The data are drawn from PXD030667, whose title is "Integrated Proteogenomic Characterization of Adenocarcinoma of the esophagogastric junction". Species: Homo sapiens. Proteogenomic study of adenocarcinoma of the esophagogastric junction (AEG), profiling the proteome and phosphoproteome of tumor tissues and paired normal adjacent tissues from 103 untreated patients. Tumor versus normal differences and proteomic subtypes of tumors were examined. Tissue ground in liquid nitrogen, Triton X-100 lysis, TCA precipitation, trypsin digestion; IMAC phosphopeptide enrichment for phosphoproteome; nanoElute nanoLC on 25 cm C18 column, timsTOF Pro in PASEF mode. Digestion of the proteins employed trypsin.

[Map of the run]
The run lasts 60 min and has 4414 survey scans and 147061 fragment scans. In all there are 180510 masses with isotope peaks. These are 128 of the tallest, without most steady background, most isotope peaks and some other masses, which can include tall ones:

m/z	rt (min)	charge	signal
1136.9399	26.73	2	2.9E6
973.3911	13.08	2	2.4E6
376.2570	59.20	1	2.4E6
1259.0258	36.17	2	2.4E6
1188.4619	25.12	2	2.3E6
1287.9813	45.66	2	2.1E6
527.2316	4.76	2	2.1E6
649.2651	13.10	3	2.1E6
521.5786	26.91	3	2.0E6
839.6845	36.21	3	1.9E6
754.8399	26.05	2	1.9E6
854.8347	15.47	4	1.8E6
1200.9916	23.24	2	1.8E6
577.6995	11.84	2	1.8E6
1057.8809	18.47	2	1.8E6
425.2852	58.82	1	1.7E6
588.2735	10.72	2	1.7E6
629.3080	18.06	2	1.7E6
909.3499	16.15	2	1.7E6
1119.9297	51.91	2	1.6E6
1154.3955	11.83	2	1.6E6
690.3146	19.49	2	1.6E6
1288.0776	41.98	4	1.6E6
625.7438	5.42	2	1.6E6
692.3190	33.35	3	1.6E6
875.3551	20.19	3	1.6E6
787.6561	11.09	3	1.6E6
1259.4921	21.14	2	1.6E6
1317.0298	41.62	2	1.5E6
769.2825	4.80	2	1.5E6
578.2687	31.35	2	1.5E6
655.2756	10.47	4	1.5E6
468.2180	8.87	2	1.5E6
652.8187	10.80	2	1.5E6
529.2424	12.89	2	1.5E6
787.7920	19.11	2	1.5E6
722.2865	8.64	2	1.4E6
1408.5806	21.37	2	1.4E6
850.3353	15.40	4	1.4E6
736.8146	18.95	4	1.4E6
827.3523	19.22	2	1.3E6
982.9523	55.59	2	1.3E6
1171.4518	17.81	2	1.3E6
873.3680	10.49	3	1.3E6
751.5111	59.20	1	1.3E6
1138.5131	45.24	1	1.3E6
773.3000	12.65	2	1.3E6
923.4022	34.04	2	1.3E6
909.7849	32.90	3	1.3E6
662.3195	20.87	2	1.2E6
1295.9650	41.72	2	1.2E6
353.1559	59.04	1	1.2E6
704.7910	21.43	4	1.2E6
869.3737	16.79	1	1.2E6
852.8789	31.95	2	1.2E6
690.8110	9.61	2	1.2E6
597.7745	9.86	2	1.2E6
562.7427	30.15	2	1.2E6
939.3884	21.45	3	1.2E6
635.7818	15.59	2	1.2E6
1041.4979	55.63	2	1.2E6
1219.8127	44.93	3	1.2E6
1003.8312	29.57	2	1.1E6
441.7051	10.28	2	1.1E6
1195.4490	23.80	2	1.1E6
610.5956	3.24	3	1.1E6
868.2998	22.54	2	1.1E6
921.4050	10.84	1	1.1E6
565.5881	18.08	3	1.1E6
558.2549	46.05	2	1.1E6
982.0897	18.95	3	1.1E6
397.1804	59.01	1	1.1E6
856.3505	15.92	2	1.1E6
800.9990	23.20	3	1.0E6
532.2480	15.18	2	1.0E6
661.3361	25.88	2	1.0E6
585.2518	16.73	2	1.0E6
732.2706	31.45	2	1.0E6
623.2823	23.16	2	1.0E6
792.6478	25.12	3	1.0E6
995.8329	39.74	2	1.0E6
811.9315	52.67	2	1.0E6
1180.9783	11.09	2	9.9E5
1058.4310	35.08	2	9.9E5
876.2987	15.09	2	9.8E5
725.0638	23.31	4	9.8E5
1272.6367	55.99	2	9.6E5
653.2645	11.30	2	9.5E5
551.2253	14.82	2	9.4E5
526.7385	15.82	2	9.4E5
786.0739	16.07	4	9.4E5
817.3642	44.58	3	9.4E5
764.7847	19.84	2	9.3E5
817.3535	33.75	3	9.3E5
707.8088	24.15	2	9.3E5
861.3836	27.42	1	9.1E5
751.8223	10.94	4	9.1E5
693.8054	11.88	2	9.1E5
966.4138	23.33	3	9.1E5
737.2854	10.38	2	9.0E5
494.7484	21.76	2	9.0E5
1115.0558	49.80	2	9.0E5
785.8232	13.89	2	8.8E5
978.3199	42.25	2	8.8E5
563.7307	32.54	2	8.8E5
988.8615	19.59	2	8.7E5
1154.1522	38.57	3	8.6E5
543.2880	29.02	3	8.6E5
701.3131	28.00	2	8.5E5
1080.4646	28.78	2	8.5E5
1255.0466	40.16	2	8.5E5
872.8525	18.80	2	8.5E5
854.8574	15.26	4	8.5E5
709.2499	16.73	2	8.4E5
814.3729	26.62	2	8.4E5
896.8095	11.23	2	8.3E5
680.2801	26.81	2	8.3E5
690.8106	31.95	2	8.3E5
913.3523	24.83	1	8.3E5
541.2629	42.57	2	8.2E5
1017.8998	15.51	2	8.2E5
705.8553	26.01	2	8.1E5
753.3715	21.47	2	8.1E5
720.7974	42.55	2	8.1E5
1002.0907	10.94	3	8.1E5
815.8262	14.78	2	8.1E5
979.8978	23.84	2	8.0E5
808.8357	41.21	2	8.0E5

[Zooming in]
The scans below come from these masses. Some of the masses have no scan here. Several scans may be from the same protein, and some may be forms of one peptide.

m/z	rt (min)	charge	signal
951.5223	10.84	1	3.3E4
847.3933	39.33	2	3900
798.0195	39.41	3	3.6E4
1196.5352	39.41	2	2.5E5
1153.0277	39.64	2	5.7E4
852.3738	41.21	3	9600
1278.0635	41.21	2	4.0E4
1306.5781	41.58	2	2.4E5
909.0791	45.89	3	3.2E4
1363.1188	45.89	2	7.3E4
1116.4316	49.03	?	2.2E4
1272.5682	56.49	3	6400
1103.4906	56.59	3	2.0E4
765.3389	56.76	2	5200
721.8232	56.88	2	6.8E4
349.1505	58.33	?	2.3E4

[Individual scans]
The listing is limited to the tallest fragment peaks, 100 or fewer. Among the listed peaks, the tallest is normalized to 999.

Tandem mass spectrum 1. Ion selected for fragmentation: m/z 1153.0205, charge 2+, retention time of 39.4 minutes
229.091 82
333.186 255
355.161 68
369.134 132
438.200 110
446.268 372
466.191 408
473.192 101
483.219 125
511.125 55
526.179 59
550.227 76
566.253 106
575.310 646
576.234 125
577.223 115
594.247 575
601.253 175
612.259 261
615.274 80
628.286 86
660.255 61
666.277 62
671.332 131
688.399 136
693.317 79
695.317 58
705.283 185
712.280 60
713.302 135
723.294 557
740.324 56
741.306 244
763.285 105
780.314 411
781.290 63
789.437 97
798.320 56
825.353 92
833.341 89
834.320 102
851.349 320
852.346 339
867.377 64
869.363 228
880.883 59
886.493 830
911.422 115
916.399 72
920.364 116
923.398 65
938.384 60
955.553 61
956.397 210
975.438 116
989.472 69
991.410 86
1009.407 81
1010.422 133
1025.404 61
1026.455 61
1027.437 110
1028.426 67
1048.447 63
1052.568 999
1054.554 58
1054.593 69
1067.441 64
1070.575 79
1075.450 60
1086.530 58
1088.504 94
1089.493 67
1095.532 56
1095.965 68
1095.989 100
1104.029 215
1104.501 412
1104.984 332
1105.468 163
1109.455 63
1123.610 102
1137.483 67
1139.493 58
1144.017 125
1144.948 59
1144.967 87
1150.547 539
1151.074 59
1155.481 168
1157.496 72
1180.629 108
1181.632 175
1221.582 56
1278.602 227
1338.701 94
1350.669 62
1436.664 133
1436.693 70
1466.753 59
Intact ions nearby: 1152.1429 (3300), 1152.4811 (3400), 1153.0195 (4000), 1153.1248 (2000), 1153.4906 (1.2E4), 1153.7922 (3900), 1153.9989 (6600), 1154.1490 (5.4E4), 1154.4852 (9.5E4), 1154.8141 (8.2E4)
Ion assignments: 333.19 [y3 +ASR], 446.27 [y4 +L], 575.31 [y5 +E], 688.40 [y6 +L], 789.44 [y7 +T], 886.49 [y8 +P], 1150.55 [y10 +PS[Phospho]], 1221.58 [y11 +A], 1278.60 [y12 +G], 1436.66 [y14 +SA], 911.42 [y18++], 975.44 [y19++ +Q], 1088.50 [y21++ +PE], 612.26 [b5], 741.31 [b6 +E], 798.32 [b7 +G], 869.36 [b8 +A], 956.40 [b9 +S], 1027.44 [b10 +A], 1155.48 [b12 +GA], 1052.57 [y10-H3PO4], 1123.61 [y11-H3PO4], 1180.63 [y12-H3PO4], 1338.70 [y14-H3PO4], 1466.75 [y16-H3PO4], 466.19 [b4-H2O], 594.25 [b5-H2O], 723.29 [b6-H2O], 780.31 [b7-H2O], 781.29 [b7-NH3], 851.35 [b8-H2O], 852.35 [b8-NH3], 938.38 [b9-H2O], 1009.41 [b10-H2O], 1010.42 [b10-NH3], 1067.44 [b11-NH3], 1137.48 [b12-H2O], 713.30 [a6], 1104.03 [parent-H3PO4++], 1144.02 [parent-H2O++], 355.16 [internal PEQ], 483.22 [internal PEQQ], 705.28 [internal PS[Phospho]PTLE]
What it could be: {"EPEQQEGASAGAPS[Phospho]PTLELASR": "99%"}
Source protein: BTB/POZ domain-containing protein KCTD12 (KCTD12, Q96CX2)

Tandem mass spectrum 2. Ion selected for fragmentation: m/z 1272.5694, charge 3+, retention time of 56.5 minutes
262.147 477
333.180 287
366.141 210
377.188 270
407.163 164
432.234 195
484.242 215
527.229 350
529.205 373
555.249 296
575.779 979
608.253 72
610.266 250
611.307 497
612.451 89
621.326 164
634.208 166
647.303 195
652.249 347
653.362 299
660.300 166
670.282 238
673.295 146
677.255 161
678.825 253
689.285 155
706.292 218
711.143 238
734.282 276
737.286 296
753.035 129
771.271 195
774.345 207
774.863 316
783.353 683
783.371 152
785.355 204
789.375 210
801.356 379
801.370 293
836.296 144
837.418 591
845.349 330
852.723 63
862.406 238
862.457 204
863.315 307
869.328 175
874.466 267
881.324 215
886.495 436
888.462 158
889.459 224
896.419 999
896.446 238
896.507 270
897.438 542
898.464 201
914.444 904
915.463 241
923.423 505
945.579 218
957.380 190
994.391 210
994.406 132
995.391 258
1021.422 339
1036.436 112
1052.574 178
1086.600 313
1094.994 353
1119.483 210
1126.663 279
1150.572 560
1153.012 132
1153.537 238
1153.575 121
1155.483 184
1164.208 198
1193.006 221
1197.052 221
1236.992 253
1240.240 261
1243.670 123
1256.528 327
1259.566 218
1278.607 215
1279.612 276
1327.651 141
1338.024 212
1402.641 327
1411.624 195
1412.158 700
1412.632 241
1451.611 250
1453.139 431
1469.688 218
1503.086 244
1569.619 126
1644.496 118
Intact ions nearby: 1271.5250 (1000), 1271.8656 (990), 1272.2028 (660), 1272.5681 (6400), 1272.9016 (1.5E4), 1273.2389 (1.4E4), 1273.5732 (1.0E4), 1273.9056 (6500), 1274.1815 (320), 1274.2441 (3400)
Ion assignments: 262.15 [y2 +SR], 886.50 [y8], 1150.57 [y10 +PS[Phospho]], 575.78 [y10++], 611.31 [y11++ +A], 1278.61 [y12 +G], 1193.01 [y22++], 1451.61 [y27++], 801.36 [b8], 914.44 [b9 +L], 1052.57 [y10-H3PO4], 1119.48 [y21-H2O++], 1338.02 [y25-NH3++], 1402.64 [y27-H3PO4++], 783.35 [b8-H2O], 896.45 [b9-H2O], 647.30 [internal PLGYSE], 1279.61 [y12 isotope]
What it could be: {"EGSLGDELLPLGYSEPEQQEGAS[Phospho]AGAPS[Phospho]PTLELASR": "35%", "EGS[Phospho]LGDELLPLGYSEPEQQEGASAGAPS[Phospho]PTLELASR": "15%", "EGSLGDELLPLGYS[Phospho]EPEQQEGASAGAPS[Phospho]PTLELASR": "10%"}
The fragments leave the site open.
Source protein: BTB/POZ domain-containing protein KCTD12 (KCTD12, Q96CX2), if the peptide is right

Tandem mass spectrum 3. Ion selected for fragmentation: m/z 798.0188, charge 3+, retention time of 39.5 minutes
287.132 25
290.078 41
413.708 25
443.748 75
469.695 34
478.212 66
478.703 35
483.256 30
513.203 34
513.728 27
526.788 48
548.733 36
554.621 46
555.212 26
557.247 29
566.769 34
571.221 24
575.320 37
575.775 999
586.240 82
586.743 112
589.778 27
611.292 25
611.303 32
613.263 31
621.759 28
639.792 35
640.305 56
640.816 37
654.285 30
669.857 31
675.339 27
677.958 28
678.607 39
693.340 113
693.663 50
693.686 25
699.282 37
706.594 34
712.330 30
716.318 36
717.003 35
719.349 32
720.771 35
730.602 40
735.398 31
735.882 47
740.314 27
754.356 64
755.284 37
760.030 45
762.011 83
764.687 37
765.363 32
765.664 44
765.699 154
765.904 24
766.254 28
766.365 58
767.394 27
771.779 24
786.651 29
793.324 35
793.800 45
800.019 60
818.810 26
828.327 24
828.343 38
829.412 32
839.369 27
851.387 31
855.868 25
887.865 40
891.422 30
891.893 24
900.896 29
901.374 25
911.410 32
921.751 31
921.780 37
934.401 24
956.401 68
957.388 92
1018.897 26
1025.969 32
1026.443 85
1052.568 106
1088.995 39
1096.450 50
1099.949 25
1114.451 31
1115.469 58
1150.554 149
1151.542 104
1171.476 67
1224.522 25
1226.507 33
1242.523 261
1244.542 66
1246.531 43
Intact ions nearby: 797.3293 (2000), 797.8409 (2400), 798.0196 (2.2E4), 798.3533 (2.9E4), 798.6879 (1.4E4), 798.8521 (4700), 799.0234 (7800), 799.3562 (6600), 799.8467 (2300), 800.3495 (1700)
Compared with scan 1, the neutral mass is about 87.01 Da heavier. Shared peaks include that scan's y5, y10 and y18++. Moved by the same mass: scan 1's b5 to 699.28 (b6 here), b10 to 1114.45 (b11 here).
Ion assignments: 575.32 [y5], 443.75 [y8++ +PTL], 1150.55 [y10 +PS[Phospho]], 575.78 [y10++], 611.29 [y11++ +A], 639.79 [y12++ +G], 675.34 [y13++ +A], 754.36 [y15++ +AS], 911.41 [y18++ +QEG], 571.22 [b5], 699.28 [b6 +Q], 828.34 [b7 +E], 956.40 [b9 +GA], 1114.45 [b11 +SA], 1171.48 [b12 +G], 1242.52 [b13 +A], 1052.57 [y10-H3PO4], 526.79 [y10-H3PO4++], 566.77 [y10-H2O++], 669.86 [y14-H3PO4++], 1096.45 [b11-H2O], 1224.52 [b13-H2O], 765.36 [parent-H3PO4+++], 287.13 [internal GASA]
What it could be: {"SEPEQQEGASAGAPS[Phospho]PTLELASR": "85%", "SEPEQQEGASAGAPSPT[Phospho]LELASR": "5%", "SEPEQQEGASAGAPSPTLELAS[Phospho]R": "5%"}
The fragments leave the site open.
Source protein: BTB/POZ domain-containing protein KCTD12 (KCTD12, Q96CX2)

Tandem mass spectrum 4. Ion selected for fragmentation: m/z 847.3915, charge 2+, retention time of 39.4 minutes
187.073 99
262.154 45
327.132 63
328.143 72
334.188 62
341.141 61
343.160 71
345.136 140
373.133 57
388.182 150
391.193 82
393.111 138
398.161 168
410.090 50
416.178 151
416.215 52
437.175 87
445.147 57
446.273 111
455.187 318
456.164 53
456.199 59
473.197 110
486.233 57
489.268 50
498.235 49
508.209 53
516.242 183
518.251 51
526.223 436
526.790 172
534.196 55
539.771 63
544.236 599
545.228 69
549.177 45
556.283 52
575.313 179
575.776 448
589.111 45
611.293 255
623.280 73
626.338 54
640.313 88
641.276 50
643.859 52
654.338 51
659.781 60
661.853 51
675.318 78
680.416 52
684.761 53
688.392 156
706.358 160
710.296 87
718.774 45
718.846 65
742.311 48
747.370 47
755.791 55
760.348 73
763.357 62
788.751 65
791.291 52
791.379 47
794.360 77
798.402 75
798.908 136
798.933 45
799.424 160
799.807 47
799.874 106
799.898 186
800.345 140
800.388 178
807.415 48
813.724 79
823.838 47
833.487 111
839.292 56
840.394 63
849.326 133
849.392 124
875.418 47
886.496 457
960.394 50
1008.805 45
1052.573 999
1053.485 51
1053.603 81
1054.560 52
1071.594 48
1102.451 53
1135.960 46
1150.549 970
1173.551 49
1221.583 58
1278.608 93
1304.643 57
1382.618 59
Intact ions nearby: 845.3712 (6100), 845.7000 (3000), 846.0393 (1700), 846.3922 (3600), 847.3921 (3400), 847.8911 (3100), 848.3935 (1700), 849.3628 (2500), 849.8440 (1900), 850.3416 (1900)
Against scan 1, the neutral mass is about 611.26 Da lighter. The peaks in common include scan 1's y4, y5, y6, y8, y10, y11 and y12. Shifted by that mass: scan 1's b9 to 345.14 (b4 here), b10 to 416.18 (b5 here), b12 to 544.24 (b7 here).
Ion assignments: 262.15 [y2 +SR], 446.27 [y4 +LA], 575.31 [y5 +E], 688.39 [y6 +L], 886.50 [y8 +PT], 1053.49 [y9 +S[Phospho]], 1150.55 [y10 +P], 575.78 [y10++], 1221.58 [y11 +A], 611.29 [y11++], 1278.61 [y12 +G], 675.32 [y13++ +A], 718.85 [y14++ +S], 187.07 [b2 +EG], 345.14 [b4 +AS], 416.18 [b5 +A], 473.20 [b6 +G], 544.24 [b7 +A], 518.25 [y9-H2O++], 1052.57 [y10-H3PO4], 526.79 [y10-H3PO4++], 626.34 [y13-H3PO4++], 327.13 [b4-H2O], 398.16 [b5-H2O], 455.19 [b6-H2O], 526.22 [b7-H2O], 623.28 [b8-H2O], 388.18 [a5], 516.24 [a7], 798.40 [parent-H3PO4++], 798.91 [parent-H3PO4++ isotope]
What it could be: {"EGASAGAPS[Phospho]PTLELASR": "99%"}
Source protein: BTB/POZ domain-containing protein KCTD12 (KCTD12, Q96CX2)

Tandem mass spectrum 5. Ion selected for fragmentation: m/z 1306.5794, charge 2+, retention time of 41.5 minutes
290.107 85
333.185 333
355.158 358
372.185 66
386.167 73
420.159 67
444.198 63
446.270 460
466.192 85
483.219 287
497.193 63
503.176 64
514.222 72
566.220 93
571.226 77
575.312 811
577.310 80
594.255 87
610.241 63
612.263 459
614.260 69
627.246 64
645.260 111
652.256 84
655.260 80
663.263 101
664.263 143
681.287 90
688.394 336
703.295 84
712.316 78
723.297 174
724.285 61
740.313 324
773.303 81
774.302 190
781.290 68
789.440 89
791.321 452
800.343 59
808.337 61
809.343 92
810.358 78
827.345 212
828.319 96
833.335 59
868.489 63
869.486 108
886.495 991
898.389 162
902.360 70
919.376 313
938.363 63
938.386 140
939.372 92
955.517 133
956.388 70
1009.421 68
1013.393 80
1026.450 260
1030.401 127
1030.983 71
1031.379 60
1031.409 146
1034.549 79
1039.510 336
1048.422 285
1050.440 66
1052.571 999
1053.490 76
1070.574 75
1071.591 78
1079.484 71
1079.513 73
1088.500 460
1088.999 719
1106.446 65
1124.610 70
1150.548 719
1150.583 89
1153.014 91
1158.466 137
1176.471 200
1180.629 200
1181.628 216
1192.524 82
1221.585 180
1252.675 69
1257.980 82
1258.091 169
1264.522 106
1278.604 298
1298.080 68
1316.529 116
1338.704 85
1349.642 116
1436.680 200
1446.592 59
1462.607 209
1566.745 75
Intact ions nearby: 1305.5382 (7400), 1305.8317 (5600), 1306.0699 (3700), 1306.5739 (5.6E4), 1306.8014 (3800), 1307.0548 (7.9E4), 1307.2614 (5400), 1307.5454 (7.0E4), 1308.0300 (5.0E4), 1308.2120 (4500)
Against scan 3, the neutral mass is about 220.11 Da heavier. Shared peaks include scan 3's y5 and y10. Moved by the same mass: that scan's b5 to 791.32 (b7 here), b6 to 919.38 (b8 here), b13 to 1462.61 (b15 here).
Ion assignments: 333.19 [y3 +ASR], 446.27 [y4 +L], 575.31 [y5 +E], 688.39 [y6 +L], 789.44 [y7 +T], 886.50 [y8 +P], 1053.49 [y9 +S[Phospho]], 1150.55 [y10 +P], 1221.59 [y11 +A], 1278.60 [y12 +G], 1349.64 [y13 +A], 1436.68 [y14 +S], 1088.50 [y21++], 1153.01 [y22++ +E], 663.26 [b6], 791.32 [b7 +Q], 919.38 [b8 +Q], 1048.42 [b9 +E], 1176.47 [b11 +GA], 1462.61 [b15], 868.49 [y8-H2O], 869.49 [y8-NH3], 955.52 [y9-H3PO4], 1052.57 [y10-H3PO4], 1180.63 [y12-H3PO4], 1338.70 [y14-H3PO4], 1039.51 [y21-H3PO4++], 1079.48 [y21-H2O++], 645.26 [b6-H2O], 773.30 [b7-H2O], 774.30 [b7-NH3], 902.36 [b8-NH3], 1030.40 [b9-H2O], 1031.41 [b9-NH3], 1158.47 [b11-H2O], 1316.53 [b13-H2O], 1298.08 [parent-NH3++], 355.16 [internal PEQ], 386.17 [internal EQQ], 483.22 [internal PEQQ], 612.26 [internal PEQQE], 1089.00 [y21++ isotope], 1181.63 [y12-H3PO4 isotope]
What it could be: {"GYSEPEQQEGASAGAPS[Phospho]PTLELASR": "99%"}
Source protein: BTB/POZ domain-containing protein KCTD12 (KCTD12, Q96CX2)

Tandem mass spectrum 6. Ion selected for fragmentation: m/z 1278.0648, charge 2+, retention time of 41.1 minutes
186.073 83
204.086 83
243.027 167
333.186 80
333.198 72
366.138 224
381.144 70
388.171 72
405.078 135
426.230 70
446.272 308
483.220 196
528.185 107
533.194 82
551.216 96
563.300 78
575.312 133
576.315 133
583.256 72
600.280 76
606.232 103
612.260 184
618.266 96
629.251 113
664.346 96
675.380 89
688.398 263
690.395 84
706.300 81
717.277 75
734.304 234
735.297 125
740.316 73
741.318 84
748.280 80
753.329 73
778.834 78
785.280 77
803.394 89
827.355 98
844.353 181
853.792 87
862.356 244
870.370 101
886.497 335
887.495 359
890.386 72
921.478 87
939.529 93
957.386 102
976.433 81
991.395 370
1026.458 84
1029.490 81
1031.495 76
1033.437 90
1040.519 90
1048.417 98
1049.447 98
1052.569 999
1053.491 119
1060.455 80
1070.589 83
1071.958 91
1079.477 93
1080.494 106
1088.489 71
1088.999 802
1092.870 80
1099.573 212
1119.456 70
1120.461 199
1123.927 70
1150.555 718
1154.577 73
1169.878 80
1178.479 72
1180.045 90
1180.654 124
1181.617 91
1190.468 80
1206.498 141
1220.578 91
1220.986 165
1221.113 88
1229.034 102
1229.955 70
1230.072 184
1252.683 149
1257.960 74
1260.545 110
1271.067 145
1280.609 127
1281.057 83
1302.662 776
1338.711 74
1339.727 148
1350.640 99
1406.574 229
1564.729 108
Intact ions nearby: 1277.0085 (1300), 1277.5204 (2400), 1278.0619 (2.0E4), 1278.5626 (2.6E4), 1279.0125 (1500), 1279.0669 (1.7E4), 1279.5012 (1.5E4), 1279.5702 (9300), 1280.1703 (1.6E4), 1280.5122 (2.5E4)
Against scan 5, the neutral mass is about 57.03 Da lighter. Recurring here: that scan's y3, y4, y5, y6, y8, y9, y10 and y21++. Shifted by that mass: that scan's b6 to 606.23 (b5 here), b7 to 734.30 (b6 here), b8 to 862.36 (b7 here), b9 to 991.40 (b8 here), b11 to 1119.46 (b10 here).
Ion assignments: 333.19 [y3 +ASR], 446.27 [y4 +L], 575.31 [y5 +E], 688.40 [y6 +L], 886.50 [y8 +PT], 1053.49 [y9 +S[Phospho]], 1150.56 [y10 +P], 1564.73 [y16], 1088.49 [y21++], 606.23 [b5], 734.30 [b6 +Q], 862.36 [b7 +Q], 991.40 [b8 +E], 1048.42 [b9 +G], 1119.46 [b10 +A], 1206.50 [b11 +S], 1052.57 [y10-H3PO4], 1338.71 [y14-H3PO4], 1079.48 [y21-H2O++], 717.28 [b6-NH3], 844.35 [b7-H2O], 706.30 [a6], 483.22 [internal PEQQ], 612.26 [internal PEQQE], 887.50 [y8 isotope]
What it could be: {"YSEPEQQEGASAGAPS[Phospho]PTLELASR": "98%"}
Source protein: BTB/POZ domain-containing protein KCTD12 (KCTD12, Q96CX2)

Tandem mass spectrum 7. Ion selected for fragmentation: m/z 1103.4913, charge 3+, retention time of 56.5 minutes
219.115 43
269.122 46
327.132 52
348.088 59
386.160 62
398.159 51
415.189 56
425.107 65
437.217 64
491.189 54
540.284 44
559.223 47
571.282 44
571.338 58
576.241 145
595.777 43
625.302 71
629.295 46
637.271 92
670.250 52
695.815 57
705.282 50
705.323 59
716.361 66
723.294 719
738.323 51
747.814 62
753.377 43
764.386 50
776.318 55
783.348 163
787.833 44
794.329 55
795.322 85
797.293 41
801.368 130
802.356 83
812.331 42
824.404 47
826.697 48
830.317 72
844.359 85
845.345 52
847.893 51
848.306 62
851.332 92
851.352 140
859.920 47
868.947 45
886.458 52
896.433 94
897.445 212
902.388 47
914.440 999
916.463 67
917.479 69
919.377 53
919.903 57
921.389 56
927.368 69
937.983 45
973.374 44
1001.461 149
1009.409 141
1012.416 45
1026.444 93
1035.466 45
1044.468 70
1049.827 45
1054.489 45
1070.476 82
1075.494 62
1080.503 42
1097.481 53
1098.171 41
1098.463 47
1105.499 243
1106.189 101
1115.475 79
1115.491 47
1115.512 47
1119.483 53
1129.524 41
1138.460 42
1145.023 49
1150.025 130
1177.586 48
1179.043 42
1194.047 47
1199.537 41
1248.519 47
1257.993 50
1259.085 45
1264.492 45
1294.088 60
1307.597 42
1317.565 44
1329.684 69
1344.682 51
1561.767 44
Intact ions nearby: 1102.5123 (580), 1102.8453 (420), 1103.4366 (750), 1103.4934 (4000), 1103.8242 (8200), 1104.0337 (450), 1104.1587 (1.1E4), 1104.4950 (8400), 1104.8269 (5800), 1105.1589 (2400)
Ion assignments: 723.29 [y6], 794.33 [y7 +A], 851.35 [y8 +G], 1009.41 [y10 +SA], 801.37 [b8], 914.44 [b9 +L], 1344.68 [b13], 705.28 [y6-H2O], 776.32 [y7-H2O], 753.38 [y8-H3PO4], 824.40 [y9-H3PO4], 1119.48 [y12-H2O], 1248.52 [y13-H2O], 783.35 [b8-H2O], 896.43 [b9-H2O], 1097.48 [parent-H2O+++], 576.24 [internal PS[Phospho]PTL]
What it could be: {"EGSLGDELLPLGYSEPEQQEGASAGAPS[Phospho]PTLE": "80%", "EGSLGDELLPLGYSEPEQQEGASAGAPSPT[Phospho]LE": "10%"}
The fragments leave the site open.
Source protein: BTB/POZ domain-containing protein KCTD12 (KCTD12, Q96CX2)

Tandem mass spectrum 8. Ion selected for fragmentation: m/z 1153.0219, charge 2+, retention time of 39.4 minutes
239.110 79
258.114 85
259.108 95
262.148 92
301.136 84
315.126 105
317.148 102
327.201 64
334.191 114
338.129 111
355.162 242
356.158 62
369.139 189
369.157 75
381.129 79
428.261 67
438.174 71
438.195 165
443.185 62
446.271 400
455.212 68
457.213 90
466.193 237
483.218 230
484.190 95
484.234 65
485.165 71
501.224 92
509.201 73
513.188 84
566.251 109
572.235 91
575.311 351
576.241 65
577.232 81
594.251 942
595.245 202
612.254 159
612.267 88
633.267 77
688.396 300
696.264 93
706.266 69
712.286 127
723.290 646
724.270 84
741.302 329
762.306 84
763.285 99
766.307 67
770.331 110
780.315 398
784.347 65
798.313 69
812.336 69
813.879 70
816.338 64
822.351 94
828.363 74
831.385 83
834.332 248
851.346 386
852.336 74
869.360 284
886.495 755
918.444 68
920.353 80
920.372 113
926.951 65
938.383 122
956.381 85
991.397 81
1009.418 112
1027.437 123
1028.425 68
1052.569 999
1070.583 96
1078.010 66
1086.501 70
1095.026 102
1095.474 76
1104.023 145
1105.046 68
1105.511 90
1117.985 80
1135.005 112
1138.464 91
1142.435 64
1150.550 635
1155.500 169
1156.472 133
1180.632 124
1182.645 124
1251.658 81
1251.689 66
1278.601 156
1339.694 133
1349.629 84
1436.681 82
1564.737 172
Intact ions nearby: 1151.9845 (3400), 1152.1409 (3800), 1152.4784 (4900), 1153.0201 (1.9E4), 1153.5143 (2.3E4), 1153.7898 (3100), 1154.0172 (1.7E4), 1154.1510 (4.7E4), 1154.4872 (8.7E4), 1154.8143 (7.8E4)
The same precursor as scan 1 and at about the same time. The peaks in common include that scan's b12, y4, y5, y6, y8, y10, y12 and y14.
Ion assignments: 262.15 [y2 +SR], 446.27 [y4 +LA], 575.31 [y5 +E], 688.40 [y6 +L], 886.50 [y8 +PT], 1150.55 [y10 +PS[Phospho]], 1278.60 [y12 +GA], 1349.63 [y13 +A], 1436.68 [y14 +S], 1564.74 [y16 +GA], 612.27 [b5], 741.30 [b6 +E], 798.31 [b7 +G], 869.36 [b8 +A], 956.38 [b9 +S], 1027.44 [b10 +A], 1155.50 [b12 +GA], 428.26 [y4-H2O], 1052.57 [y10-H3PO4], 1180.63 [y12-H3PO4], 1251.66 [y13-H3PO4], 338.13 [b3-H2O], 466.19 [b4-H2O], 594.25 [b5-H2O], 595.25 [b5-NH3], 723.29 [b6-H2O], 724.27 [b6-NH3], 780.32 [b7-H2O], 851.35 [b8-H2O], 852.34 [b8-NH3], 938.38 [b9-H2O], 1009.42 [b10-H2O], 1138.46 [b12-NH3], 770.33 [a7], 1104.02 [parent-H3PO4++], 355.16 [internal PEQ], 443.19 [internal QQEG], 483.22 [internal PEQQ], 576.24 [internal PS[Phospho]PTL]
What it could be: {"EPEQQEGASAGAPS[Phospho]PTLELASR": "99%"}
Source protein: BTB/POZ domain-containing protein KCTD12 (KCTD12, Q96CX2)

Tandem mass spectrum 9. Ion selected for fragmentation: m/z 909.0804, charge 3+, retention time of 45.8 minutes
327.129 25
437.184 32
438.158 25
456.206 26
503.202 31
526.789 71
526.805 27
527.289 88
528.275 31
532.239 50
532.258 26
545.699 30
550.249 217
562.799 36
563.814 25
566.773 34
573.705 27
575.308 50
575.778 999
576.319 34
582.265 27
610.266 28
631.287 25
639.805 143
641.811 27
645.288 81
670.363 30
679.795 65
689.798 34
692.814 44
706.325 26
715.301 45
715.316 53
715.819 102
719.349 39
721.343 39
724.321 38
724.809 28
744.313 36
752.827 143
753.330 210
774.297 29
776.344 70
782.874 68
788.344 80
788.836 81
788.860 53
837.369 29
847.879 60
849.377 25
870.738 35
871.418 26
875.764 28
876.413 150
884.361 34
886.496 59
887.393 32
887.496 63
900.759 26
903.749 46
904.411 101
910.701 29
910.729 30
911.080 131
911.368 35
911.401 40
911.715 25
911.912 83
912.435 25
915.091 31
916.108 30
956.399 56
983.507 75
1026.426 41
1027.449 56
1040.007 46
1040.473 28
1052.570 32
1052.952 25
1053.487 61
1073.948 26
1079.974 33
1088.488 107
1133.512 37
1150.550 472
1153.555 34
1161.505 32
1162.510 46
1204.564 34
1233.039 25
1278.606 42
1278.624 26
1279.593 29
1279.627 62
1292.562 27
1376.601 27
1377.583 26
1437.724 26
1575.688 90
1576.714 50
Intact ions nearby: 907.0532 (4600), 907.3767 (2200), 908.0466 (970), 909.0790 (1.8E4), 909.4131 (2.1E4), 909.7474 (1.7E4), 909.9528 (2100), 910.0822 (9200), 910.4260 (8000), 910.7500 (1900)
Against scan 5, the neutral mass is about 113.08 Da heavier. Recurring here: that scan's y5, y8, y9, y10, y12 and y21++. Shifted by that mass: that scan's b6 to 776.34 (b7 here), b7 to 904.41 (b8 here), b9 to 1161.51 (b10 here), b15 to 1575.69 (b16 here).
Ion assignments: 575.31 [y5], 886.50 [y8 +PTL], 1053.49 [y9 +S[Phospho]], 1150.55 [y10 +P], 575.78 [y10++], 1278.61 [y12 +GA], 639.81 [y12++], 782.87 [y16++], 1088.49 [y21++], 550.25 [b5], 776.34 [b7 +PE], 904.41 [b8 +Q], 1161.51 [b10 +QE], 1376.60 [b13 +GAS], 1575.69 [b16 +AGA], 1052.57 [y10-H3PO4], 1133.51 [y10-NH3], 526.79 [y10-H3PO4++], 566.77 [y10-H2O++], 1204.56 [y11-NH3], 631.29 [y12-NH3++], 1079.97 [y21-NH3++], 532.24 [b5-H2O], 876.41 [parent-H3PO4+++], 527.29 [y10-H3PO4++ isotope], 887.50 [y8 isotope], 1162.51 [b10 isotope]
What it could be: {"LGYSEPEQQEGASAGAPS[Phospho]PTLELASR": "90%"}
Source protein: BTB/POZ domain-containing protein KCTD12 (KCTD12, Q96CX2)

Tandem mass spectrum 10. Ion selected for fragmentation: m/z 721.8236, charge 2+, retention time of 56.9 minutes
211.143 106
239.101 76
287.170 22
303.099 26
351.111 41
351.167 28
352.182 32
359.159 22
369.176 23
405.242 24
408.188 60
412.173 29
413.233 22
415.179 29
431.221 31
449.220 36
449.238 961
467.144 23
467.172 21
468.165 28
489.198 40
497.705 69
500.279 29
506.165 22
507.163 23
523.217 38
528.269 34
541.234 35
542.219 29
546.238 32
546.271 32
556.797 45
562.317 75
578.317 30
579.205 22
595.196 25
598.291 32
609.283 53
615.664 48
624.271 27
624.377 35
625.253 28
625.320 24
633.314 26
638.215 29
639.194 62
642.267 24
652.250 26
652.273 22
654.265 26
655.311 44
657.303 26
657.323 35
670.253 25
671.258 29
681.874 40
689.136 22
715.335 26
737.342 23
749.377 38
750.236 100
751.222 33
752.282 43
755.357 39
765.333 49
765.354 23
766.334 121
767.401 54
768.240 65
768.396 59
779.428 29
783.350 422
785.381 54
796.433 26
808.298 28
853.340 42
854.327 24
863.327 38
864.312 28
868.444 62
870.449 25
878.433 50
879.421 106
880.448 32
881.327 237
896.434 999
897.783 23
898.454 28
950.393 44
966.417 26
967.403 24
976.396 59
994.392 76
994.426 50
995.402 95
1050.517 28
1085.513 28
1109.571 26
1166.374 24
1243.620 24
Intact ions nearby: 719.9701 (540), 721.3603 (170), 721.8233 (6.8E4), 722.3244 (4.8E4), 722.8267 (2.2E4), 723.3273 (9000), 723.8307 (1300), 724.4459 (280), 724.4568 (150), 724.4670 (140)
Ion assignments: 239.10 [y2 +GY], 352.18 [y3 +L], 449.24 [y4 +P], 562.32 [y5 +L], 467.14 [b4], 639.19 [b6 +GD], 768.24 [b7 +E], 881.33 [b8 +L], 994.43 [b9 +L], 369.18 [b4-H3PO4], 506.17 [b5-H2O], 541.23 [b6-H3PO4], 670.25 [b7-H3PO4], 750.24 [b7-H2O], 783.35 [b8-H3PO4], 863.33 [b8-H2O], 896.43 [b9-H3PO4], 976.40 [b9-H2O], 966.42 [a9], 211.14 [internal LP], 415.18 [internal LGDE]
What it could be: {"EGS[Phospho]LGDELLPLGY": "99%"}
Source protein: BTB/POZ domain-containing protein KCTD12 (KCTD12, Q96CX2)

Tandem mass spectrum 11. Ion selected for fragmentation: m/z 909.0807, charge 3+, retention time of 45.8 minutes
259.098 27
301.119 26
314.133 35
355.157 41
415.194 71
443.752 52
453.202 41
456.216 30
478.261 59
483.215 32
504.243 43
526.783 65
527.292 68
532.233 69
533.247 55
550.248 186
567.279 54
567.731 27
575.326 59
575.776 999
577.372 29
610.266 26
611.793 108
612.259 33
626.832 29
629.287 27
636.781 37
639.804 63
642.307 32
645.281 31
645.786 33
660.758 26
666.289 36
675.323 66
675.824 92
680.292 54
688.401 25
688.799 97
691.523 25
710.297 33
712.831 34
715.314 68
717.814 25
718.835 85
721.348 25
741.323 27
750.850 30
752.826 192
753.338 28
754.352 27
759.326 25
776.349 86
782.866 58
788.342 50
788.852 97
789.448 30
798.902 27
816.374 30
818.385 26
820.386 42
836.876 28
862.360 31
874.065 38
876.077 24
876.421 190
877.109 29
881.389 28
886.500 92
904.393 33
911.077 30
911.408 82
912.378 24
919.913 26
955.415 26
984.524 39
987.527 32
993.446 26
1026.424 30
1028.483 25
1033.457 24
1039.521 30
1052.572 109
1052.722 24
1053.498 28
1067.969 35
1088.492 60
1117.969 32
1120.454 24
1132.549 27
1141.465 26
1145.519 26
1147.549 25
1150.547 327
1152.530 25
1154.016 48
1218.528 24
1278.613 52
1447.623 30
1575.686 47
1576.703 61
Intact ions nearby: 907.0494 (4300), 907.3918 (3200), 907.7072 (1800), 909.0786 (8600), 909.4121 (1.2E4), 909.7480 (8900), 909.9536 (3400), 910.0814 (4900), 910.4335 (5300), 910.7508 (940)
The same precursor as scan 9 and at about the same time. Shared peaks include that scan's y8, y9, y10, y10++, y12, y12++, y16++ and y21++.
Ion assignments: 575.33 [y5], 688.40 [y6 +L], 789.45 [y7 +T], 886.50 [y8 +P], 443.75 [y8++], 1053.50 [y9 +S[Phospho]], 1150.55 [y10 +P], 575.78 [y10++], 1278.61 [y12 +GA], 639.80 [y12++], 675.32 [y13++ +A], 718.84 [y14++ +S], 754.35 [y15++ +A], 782.87 [y16++ +G], 911.41 [y18++ +QE], 1088.49 [y21++ +PEQ], 550.25 [b5], 776.35 [b7 +PE], 904.39 [b8 +Q], 1218.53 [b11 +QEG], 1447.62 [b14 +ASA], 1575.69 [b16 +GA], 478.26 [y9-H3PO4++], 1052.57 [y10-H3PO4], 1132.55 [y10-H2O], 526.78 [y10-H3PO4++], 1039.52 [y21-H3PO4++], 1147.55 [y23-H3PO4++], 532.23 [b5-H2O], 629.29 [b6-H2O], 876.42 [parent-H3PO4+++], 314.13 [internal SEP], 355.16 [internal PEQ], 483.22 [internal PEQQ], 612.26 [internal PEQQE], 675.82 [y13++ isotope]
What it could be: {"LGYSEPEQQEGASAGAPS[Phospho]PTLELASR": "99%"}
Source protein: BTB/POZ domain-containing protein KCTD12 (KCTD12, Q96CX2)

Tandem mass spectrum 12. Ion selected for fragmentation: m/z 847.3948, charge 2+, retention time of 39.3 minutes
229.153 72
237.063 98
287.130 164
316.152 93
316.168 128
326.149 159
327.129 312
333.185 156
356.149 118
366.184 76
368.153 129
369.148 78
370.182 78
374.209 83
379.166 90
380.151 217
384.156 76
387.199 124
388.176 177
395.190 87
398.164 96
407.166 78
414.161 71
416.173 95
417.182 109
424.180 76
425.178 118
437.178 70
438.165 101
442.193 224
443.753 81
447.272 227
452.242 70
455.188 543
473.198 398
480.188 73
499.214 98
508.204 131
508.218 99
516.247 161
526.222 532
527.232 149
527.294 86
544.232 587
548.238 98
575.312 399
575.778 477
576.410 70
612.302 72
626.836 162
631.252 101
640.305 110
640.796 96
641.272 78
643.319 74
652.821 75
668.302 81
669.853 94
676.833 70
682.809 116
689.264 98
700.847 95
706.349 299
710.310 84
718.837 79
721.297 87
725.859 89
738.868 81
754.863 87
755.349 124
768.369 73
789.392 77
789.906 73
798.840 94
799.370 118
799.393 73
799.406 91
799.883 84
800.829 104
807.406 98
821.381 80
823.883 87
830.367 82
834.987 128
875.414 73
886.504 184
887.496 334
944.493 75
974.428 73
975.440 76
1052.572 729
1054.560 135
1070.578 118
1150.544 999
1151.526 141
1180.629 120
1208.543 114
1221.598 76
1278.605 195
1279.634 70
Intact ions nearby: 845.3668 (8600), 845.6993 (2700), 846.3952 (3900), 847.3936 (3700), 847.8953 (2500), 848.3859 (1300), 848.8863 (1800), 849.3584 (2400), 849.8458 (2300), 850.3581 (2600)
The same precursor as scan 4 and at about the same time. The peaks in common include that scan's b7, y5, y8, y10, y10++, y11, y12 and y14++.
Ion assignments: 333.19 [y3 +ASR], 575.31 [y5 +EL], 886.50 [y8 +PTL], 443.75 [y8++], 1150.54 [y10 +PS[Phospho]], 575.78 [y10++], 1221.60 [y11 +A], 1278.61 [y12 +G], 718.84 [y14++ +SA], 416.17 [b5], 473.20 [b6 +G], 544.23 [b7 +A], 1052.57 [y10-H3PO4], 1180.63 [y12-H3PO4], 669.85 [y14-H3PO4++], 327.13 [b4-H2O], 398.16 [b5-H2O], 455.19 [b6-H2O], 526.22 [b7-H2O], 710.31 [b9-H3PO4]
What it could be: {"EGASAGAPS[Phospho]PTLELASR": "90%"}
Source protein: BTB/POZ domain-containing protein KCTD12 (KCTD12, Q96CX2)

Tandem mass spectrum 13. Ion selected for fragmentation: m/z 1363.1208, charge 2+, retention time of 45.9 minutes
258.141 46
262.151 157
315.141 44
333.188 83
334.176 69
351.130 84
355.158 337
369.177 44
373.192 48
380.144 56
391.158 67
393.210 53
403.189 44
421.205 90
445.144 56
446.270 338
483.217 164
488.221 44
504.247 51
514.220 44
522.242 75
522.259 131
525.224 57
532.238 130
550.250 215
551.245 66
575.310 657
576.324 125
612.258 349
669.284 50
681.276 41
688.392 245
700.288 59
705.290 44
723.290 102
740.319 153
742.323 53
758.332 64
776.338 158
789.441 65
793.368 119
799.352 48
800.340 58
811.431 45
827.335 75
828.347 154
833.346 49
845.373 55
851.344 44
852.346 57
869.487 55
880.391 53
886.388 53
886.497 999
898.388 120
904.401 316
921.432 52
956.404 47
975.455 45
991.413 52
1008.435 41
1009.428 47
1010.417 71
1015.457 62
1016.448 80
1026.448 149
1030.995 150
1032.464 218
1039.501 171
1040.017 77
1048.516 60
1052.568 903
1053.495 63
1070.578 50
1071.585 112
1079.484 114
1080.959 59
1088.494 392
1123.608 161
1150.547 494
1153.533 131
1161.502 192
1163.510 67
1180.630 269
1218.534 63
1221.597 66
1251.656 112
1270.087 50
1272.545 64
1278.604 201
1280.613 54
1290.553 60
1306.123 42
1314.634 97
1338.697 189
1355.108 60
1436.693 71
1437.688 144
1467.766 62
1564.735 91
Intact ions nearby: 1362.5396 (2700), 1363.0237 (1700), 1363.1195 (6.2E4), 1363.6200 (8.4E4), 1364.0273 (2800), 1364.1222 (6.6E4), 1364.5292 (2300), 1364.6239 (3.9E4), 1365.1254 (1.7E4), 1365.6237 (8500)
Same neutral mass as scan 11, in a different charge state and at about the same time. Shared peaks include scan 11's b11, y6, y7, y8, y9, y10, y12 and y21++.
Ion assignments: 262.15 [y2 +SR], 333.19 [y3 +A], 446.27 [y4 +L], 575.31 [y5 +E], 688.39 [y6 +L], 789.44 [y7 +T], 886.50 [y8 +P], 1053.50 [y9 +S[Phospho]], 1150.55 [y10 +P], 1221.60 [y11 +A], 1278.60 [y12 +G], 1436.69 [y14 +SA], 1564.74 [y16 +GA], 975.46 [y19++ +QQE], 1088.49 [y21++ +PE], 334.18 [b3 +LGY], 421.21 [b4 +S], 550.25 [b5 +E], 776.34 [b7 +PE], 904.40 [b8 +Q], 1032.46 [b9 +Q], 1161.50 [b10 +E], 1218.53 [b11 +G], 869.49 [y8-NH3], 1052.57 [y10-H3PO4], 1123.61 [y11-H3PO4], 1180.63 [y12-H3PO4], 1251.66 [y13-H3PO4], 1338.70 [y14-H3PO4], 1039.50 [y21-H3PO4++], 1079.48 [y21-H2O++], 532.24 [b5-H2O], 758.33 [b7-H2O], 886.39 [b8-H2O], 1272.55 [b12-NH3], 393.21 [a4], 355.16 [internal PEQ], 380.14 [internal YSE], 483.22 [internal PEQQ], 612.26 [internal PEQQE], 669.28 [internal PEQQEG]
What it could be: {"LGYSEPEQQEGASAGAPS[Phospho]PTLELASR": "99%"}
Source protein: BTB/POZ domain-containing protein KCTD12 (KCTD12, Q96CX2)

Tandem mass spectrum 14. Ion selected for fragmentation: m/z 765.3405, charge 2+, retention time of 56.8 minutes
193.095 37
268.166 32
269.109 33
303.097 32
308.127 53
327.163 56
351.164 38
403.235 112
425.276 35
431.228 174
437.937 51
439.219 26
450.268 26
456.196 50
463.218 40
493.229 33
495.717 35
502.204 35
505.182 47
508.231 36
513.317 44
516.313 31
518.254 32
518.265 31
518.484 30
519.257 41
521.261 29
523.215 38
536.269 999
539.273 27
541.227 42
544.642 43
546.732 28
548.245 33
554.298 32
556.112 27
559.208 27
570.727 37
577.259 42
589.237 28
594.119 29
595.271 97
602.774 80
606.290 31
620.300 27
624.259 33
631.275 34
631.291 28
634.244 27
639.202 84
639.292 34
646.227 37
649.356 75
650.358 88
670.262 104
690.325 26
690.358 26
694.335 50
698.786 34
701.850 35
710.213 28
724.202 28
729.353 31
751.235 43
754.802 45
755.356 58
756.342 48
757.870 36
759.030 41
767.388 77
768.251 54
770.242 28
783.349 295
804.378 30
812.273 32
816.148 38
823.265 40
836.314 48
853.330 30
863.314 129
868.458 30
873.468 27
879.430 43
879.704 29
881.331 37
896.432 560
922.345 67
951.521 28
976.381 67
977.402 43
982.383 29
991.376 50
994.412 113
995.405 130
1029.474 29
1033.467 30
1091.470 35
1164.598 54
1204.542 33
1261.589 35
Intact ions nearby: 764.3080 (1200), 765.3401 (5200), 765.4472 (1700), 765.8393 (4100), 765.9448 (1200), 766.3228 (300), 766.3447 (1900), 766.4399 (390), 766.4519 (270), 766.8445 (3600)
Relative to scan 10, the neutral mass is about 87.03 Da heavier. Recurring here: scan 10's b6, b7, b8 and b9. Moved by the same mass: that scan's y3 to 439.22 (y4 here), y4 to 536.27 (y5 here), y5 to 649.36 (y6 here).
Ion assignments: 269.11 [y2 +YS], 439.22 [y4 +LG], 536.27 [y5 +P], 649.36 [y6 +L], 639.20 [b6], 768.25 [b7 +E], 881.33 [b8 +L], 994.41 [b9 +L], 1091.47 [b10 +P], 1204.54 [b11 +L], 1261.59 [b12 +G], 308.13 [y3-H2O], 518.27 [y5-H2O], 873.47 [y8-H2O], 541.23 [b6-H3PO4], 670.26 [b7-H3PO4], 783.35 [b8-H3PO4], 863.31 [b8-H2O], 896.43 [b9-H3PO4], 853.33 [a8], 756.34 [parent-H2O++], 268.17 [internal PLG], 431.23 [internal PLGY]
What it could be: {"EGS[Phospho]LGDELLPLGYS": "99%"}
Source protein: BTB/POZ domain-containing protein KCTD12 (KCTD12, Q96CX2)

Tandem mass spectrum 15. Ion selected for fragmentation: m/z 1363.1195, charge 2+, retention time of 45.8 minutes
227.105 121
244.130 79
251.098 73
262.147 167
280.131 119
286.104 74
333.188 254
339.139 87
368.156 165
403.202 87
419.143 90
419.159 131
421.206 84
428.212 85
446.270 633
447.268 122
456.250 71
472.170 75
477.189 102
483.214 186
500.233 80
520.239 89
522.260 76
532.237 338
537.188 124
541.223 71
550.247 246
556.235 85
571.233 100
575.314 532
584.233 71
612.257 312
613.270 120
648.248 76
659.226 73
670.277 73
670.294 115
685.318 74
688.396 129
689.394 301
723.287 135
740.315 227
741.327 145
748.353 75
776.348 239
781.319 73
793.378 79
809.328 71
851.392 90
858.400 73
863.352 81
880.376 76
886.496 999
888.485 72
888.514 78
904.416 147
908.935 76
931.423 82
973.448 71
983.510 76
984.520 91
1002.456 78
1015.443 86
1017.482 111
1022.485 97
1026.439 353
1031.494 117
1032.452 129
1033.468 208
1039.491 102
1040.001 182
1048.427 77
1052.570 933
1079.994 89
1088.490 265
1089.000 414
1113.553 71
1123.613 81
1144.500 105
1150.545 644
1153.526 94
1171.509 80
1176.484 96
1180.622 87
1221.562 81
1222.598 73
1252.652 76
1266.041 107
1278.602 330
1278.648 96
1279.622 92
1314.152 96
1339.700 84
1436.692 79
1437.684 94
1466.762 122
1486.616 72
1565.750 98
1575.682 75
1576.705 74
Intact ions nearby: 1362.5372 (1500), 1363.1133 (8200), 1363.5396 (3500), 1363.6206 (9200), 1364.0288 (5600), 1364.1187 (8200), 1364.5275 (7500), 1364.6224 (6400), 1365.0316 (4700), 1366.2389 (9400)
The same precursor as scan 13 and at about the same time. The peaks in common include scan 13's y4, y5, y6, y8, y10, y12, y14 and y21++.
Ion assignments: 262.15 [y2 +SR], 333.19 [y3 +A], 446.27 [y4 +L], 575.31 [y5 +E], 688.40 [y6 +L], 886.50 [y8 +PT], 1150.55 [y10 +PS[Phospho]], 1278.60 [y12 +GA], 1436.69 [y14 +SA], 1088.49 [y21++], 421.21 [b4], 550.25 [b5 +E], 776.35 [b7 +PE], 904.42 [b8 +Q], 1032.45 [b9 +Q], 1575.68 [b16], 1052.57 [y10-H3PO4], 1123.61 [y11-H3PO4], 1180.62 [y12-H3PO4], 1466.76 [y16-H3PO4], 1039.49 [y21-H3PO4++], 1079.99 [y21-NH3++], 403.20 [b4-H2O], 532.24 [b5-H2O], 1015.44 [b9-NH3], 1486.62 [b15-H2O], 748.35 [a7], 612.26 [internal PEQQE], 1040.00 [y21-H3PO4++ isotope], 1089.00 [y21++ isotope], 1437.68 [y14 isotope]
What it could be: {"LGYSEPEQQEGASAGAPS[Phospho]PTLELASR": "99%"}
Source protein: BTB/POZ domain-containing protein KCTD12 (KCTD12, Q96CX2)

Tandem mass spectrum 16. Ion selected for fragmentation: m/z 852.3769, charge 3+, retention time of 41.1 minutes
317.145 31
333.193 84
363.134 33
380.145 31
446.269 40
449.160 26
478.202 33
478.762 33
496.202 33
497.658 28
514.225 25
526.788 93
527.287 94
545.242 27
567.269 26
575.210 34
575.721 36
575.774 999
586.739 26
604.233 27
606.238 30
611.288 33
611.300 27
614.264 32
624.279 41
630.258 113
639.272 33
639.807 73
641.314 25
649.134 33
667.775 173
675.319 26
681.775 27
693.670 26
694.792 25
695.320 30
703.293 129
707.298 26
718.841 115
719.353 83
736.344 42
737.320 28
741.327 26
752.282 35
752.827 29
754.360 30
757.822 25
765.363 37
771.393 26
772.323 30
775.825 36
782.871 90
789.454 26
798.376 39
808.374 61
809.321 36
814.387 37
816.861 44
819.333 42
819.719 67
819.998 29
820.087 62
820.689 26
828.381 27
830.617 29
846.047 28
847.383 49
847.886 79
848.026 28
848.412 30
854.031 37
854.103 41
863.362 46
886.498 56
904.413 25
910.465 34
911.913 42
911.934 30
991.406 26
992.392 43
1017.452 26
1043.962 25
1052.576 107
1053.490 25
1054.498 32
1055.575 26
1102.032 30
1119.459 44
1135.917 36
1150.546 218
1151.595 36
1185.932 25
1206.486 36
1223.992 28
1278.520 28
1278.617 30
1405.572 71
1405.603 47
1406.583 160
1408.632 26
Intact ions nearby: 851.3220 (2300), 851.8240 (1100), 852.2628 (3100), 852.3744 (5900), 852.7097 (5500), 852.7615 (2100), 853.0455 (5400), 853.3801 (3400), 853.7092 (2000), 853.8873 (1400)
The same neutral mass as scan 6, in a different charge state and at about the same time. The peaks in common include scan 6's b8, b10, b11, y3, y4, y8, y9 and y10.
Ion assignments: 333.19 [y3 +ASR], 446.27 [y4 +L], 789.45 [y7 +TLE], 886.50 [y8 +P], 1053.49 [y9 +S[Phospho]], 1150.55 [y10 +P], 575.77 [y10++], 611.30 [y11++ +A], 1278.62 [y12 +G], 639.81 [y12++], 675.32 [y13++ +A], 718.84 [y14++ +S], 754.36 [y15++ +A], 782.87 [y16++ +G], 847.38 [y17++ +E], 380.15 [b3 +YSE], 606.24 [b5 +PE], 991.41 [b8 +QQE], 1119.46 [b10 +GA], 1206.49 [b11 +S], 1405.57 [b14 +AGA], 1052.58 [y10-H3PO4], 526.79 [y10-H3PO4++], 567.27 [y10-NH3++], 819.72 [parent-H3PO4+++], 527.29 [y10-H3PO4++ isotope], 847.89 [y17++ isotope], 1054.50 [y9 isotope]
What it could be: {"YSEPEQQEGASAGAPS[Phospho]PTLELASR": "99%"}
Source protein: BTB/POZ domain-containing protein KCTD12 (KCTD12, Q96CX2)

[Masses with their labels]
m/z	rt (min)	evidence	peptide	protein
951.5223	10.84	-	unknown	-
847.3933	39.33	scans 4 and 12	EGASAGAPS[Phospho]PTLELASR	KCTD12
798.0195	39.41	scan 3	SEPEQQEGASAGAPS[Phospho]PTLELASR (site uncertain)	KCTD12
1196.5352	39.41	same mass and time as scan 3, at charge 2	SEPEQQEGASAGAPS[Phospho]PTLELASR (site uncertain)	KCTD12
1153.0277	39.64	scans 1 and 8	EPEQQEGASAGAPS[Phospho]PTLELASR	KCTD12
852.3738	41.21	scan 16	YSEPEQQEGASAGAPS[Phospho]PTLELASR	KCTD12
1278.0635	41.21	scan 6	YSEPEQQEGASAGAPS[Phospho]PTLELASR	KCTD12
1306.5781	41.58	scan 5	GYSEPEQQEGASAGAPS[Phospho]PTLELASR	KCTD12
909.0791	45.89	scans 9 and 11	LGYSEPEQQEGASAGAPS[Phospho]PTLELASR	KCTD12
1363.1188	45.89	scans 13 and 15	LGYSEPEQQEGASAGAPS[Phospho]PTLELASR	KCTD12
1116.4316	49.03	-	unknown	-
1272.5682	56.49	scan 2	EGSLGDELLPLGYSEPEQQEGAS[Phospho]AGAPS[Phospho]PTLELASR (only a guess)	KCTD12, if the peptide is right
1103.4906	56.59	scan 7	EGSLGDELLPLGYSEPEQQEGASAGAPS[Phospho]PTLE (site uncertain)	KCTD12
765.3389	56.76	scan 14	EGS[Phospho]LGDELLPLGYS	KCTD12
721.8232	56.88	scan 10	EGS[Phospho]LGDELLPLGY	KCTD12
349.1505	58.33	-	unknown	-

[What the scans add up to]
- Scans 1, 3, 4, 5, 6, 7, 8, 9, 10, 11, 12, 13, 14, 15 and 16: 9 peptides of BTB/POZ domain-containing protein KCTD12 (KCTD12, Q96CX2). These scans cover residues 149-184 of its 325 residues. Scan 2 may belong here too.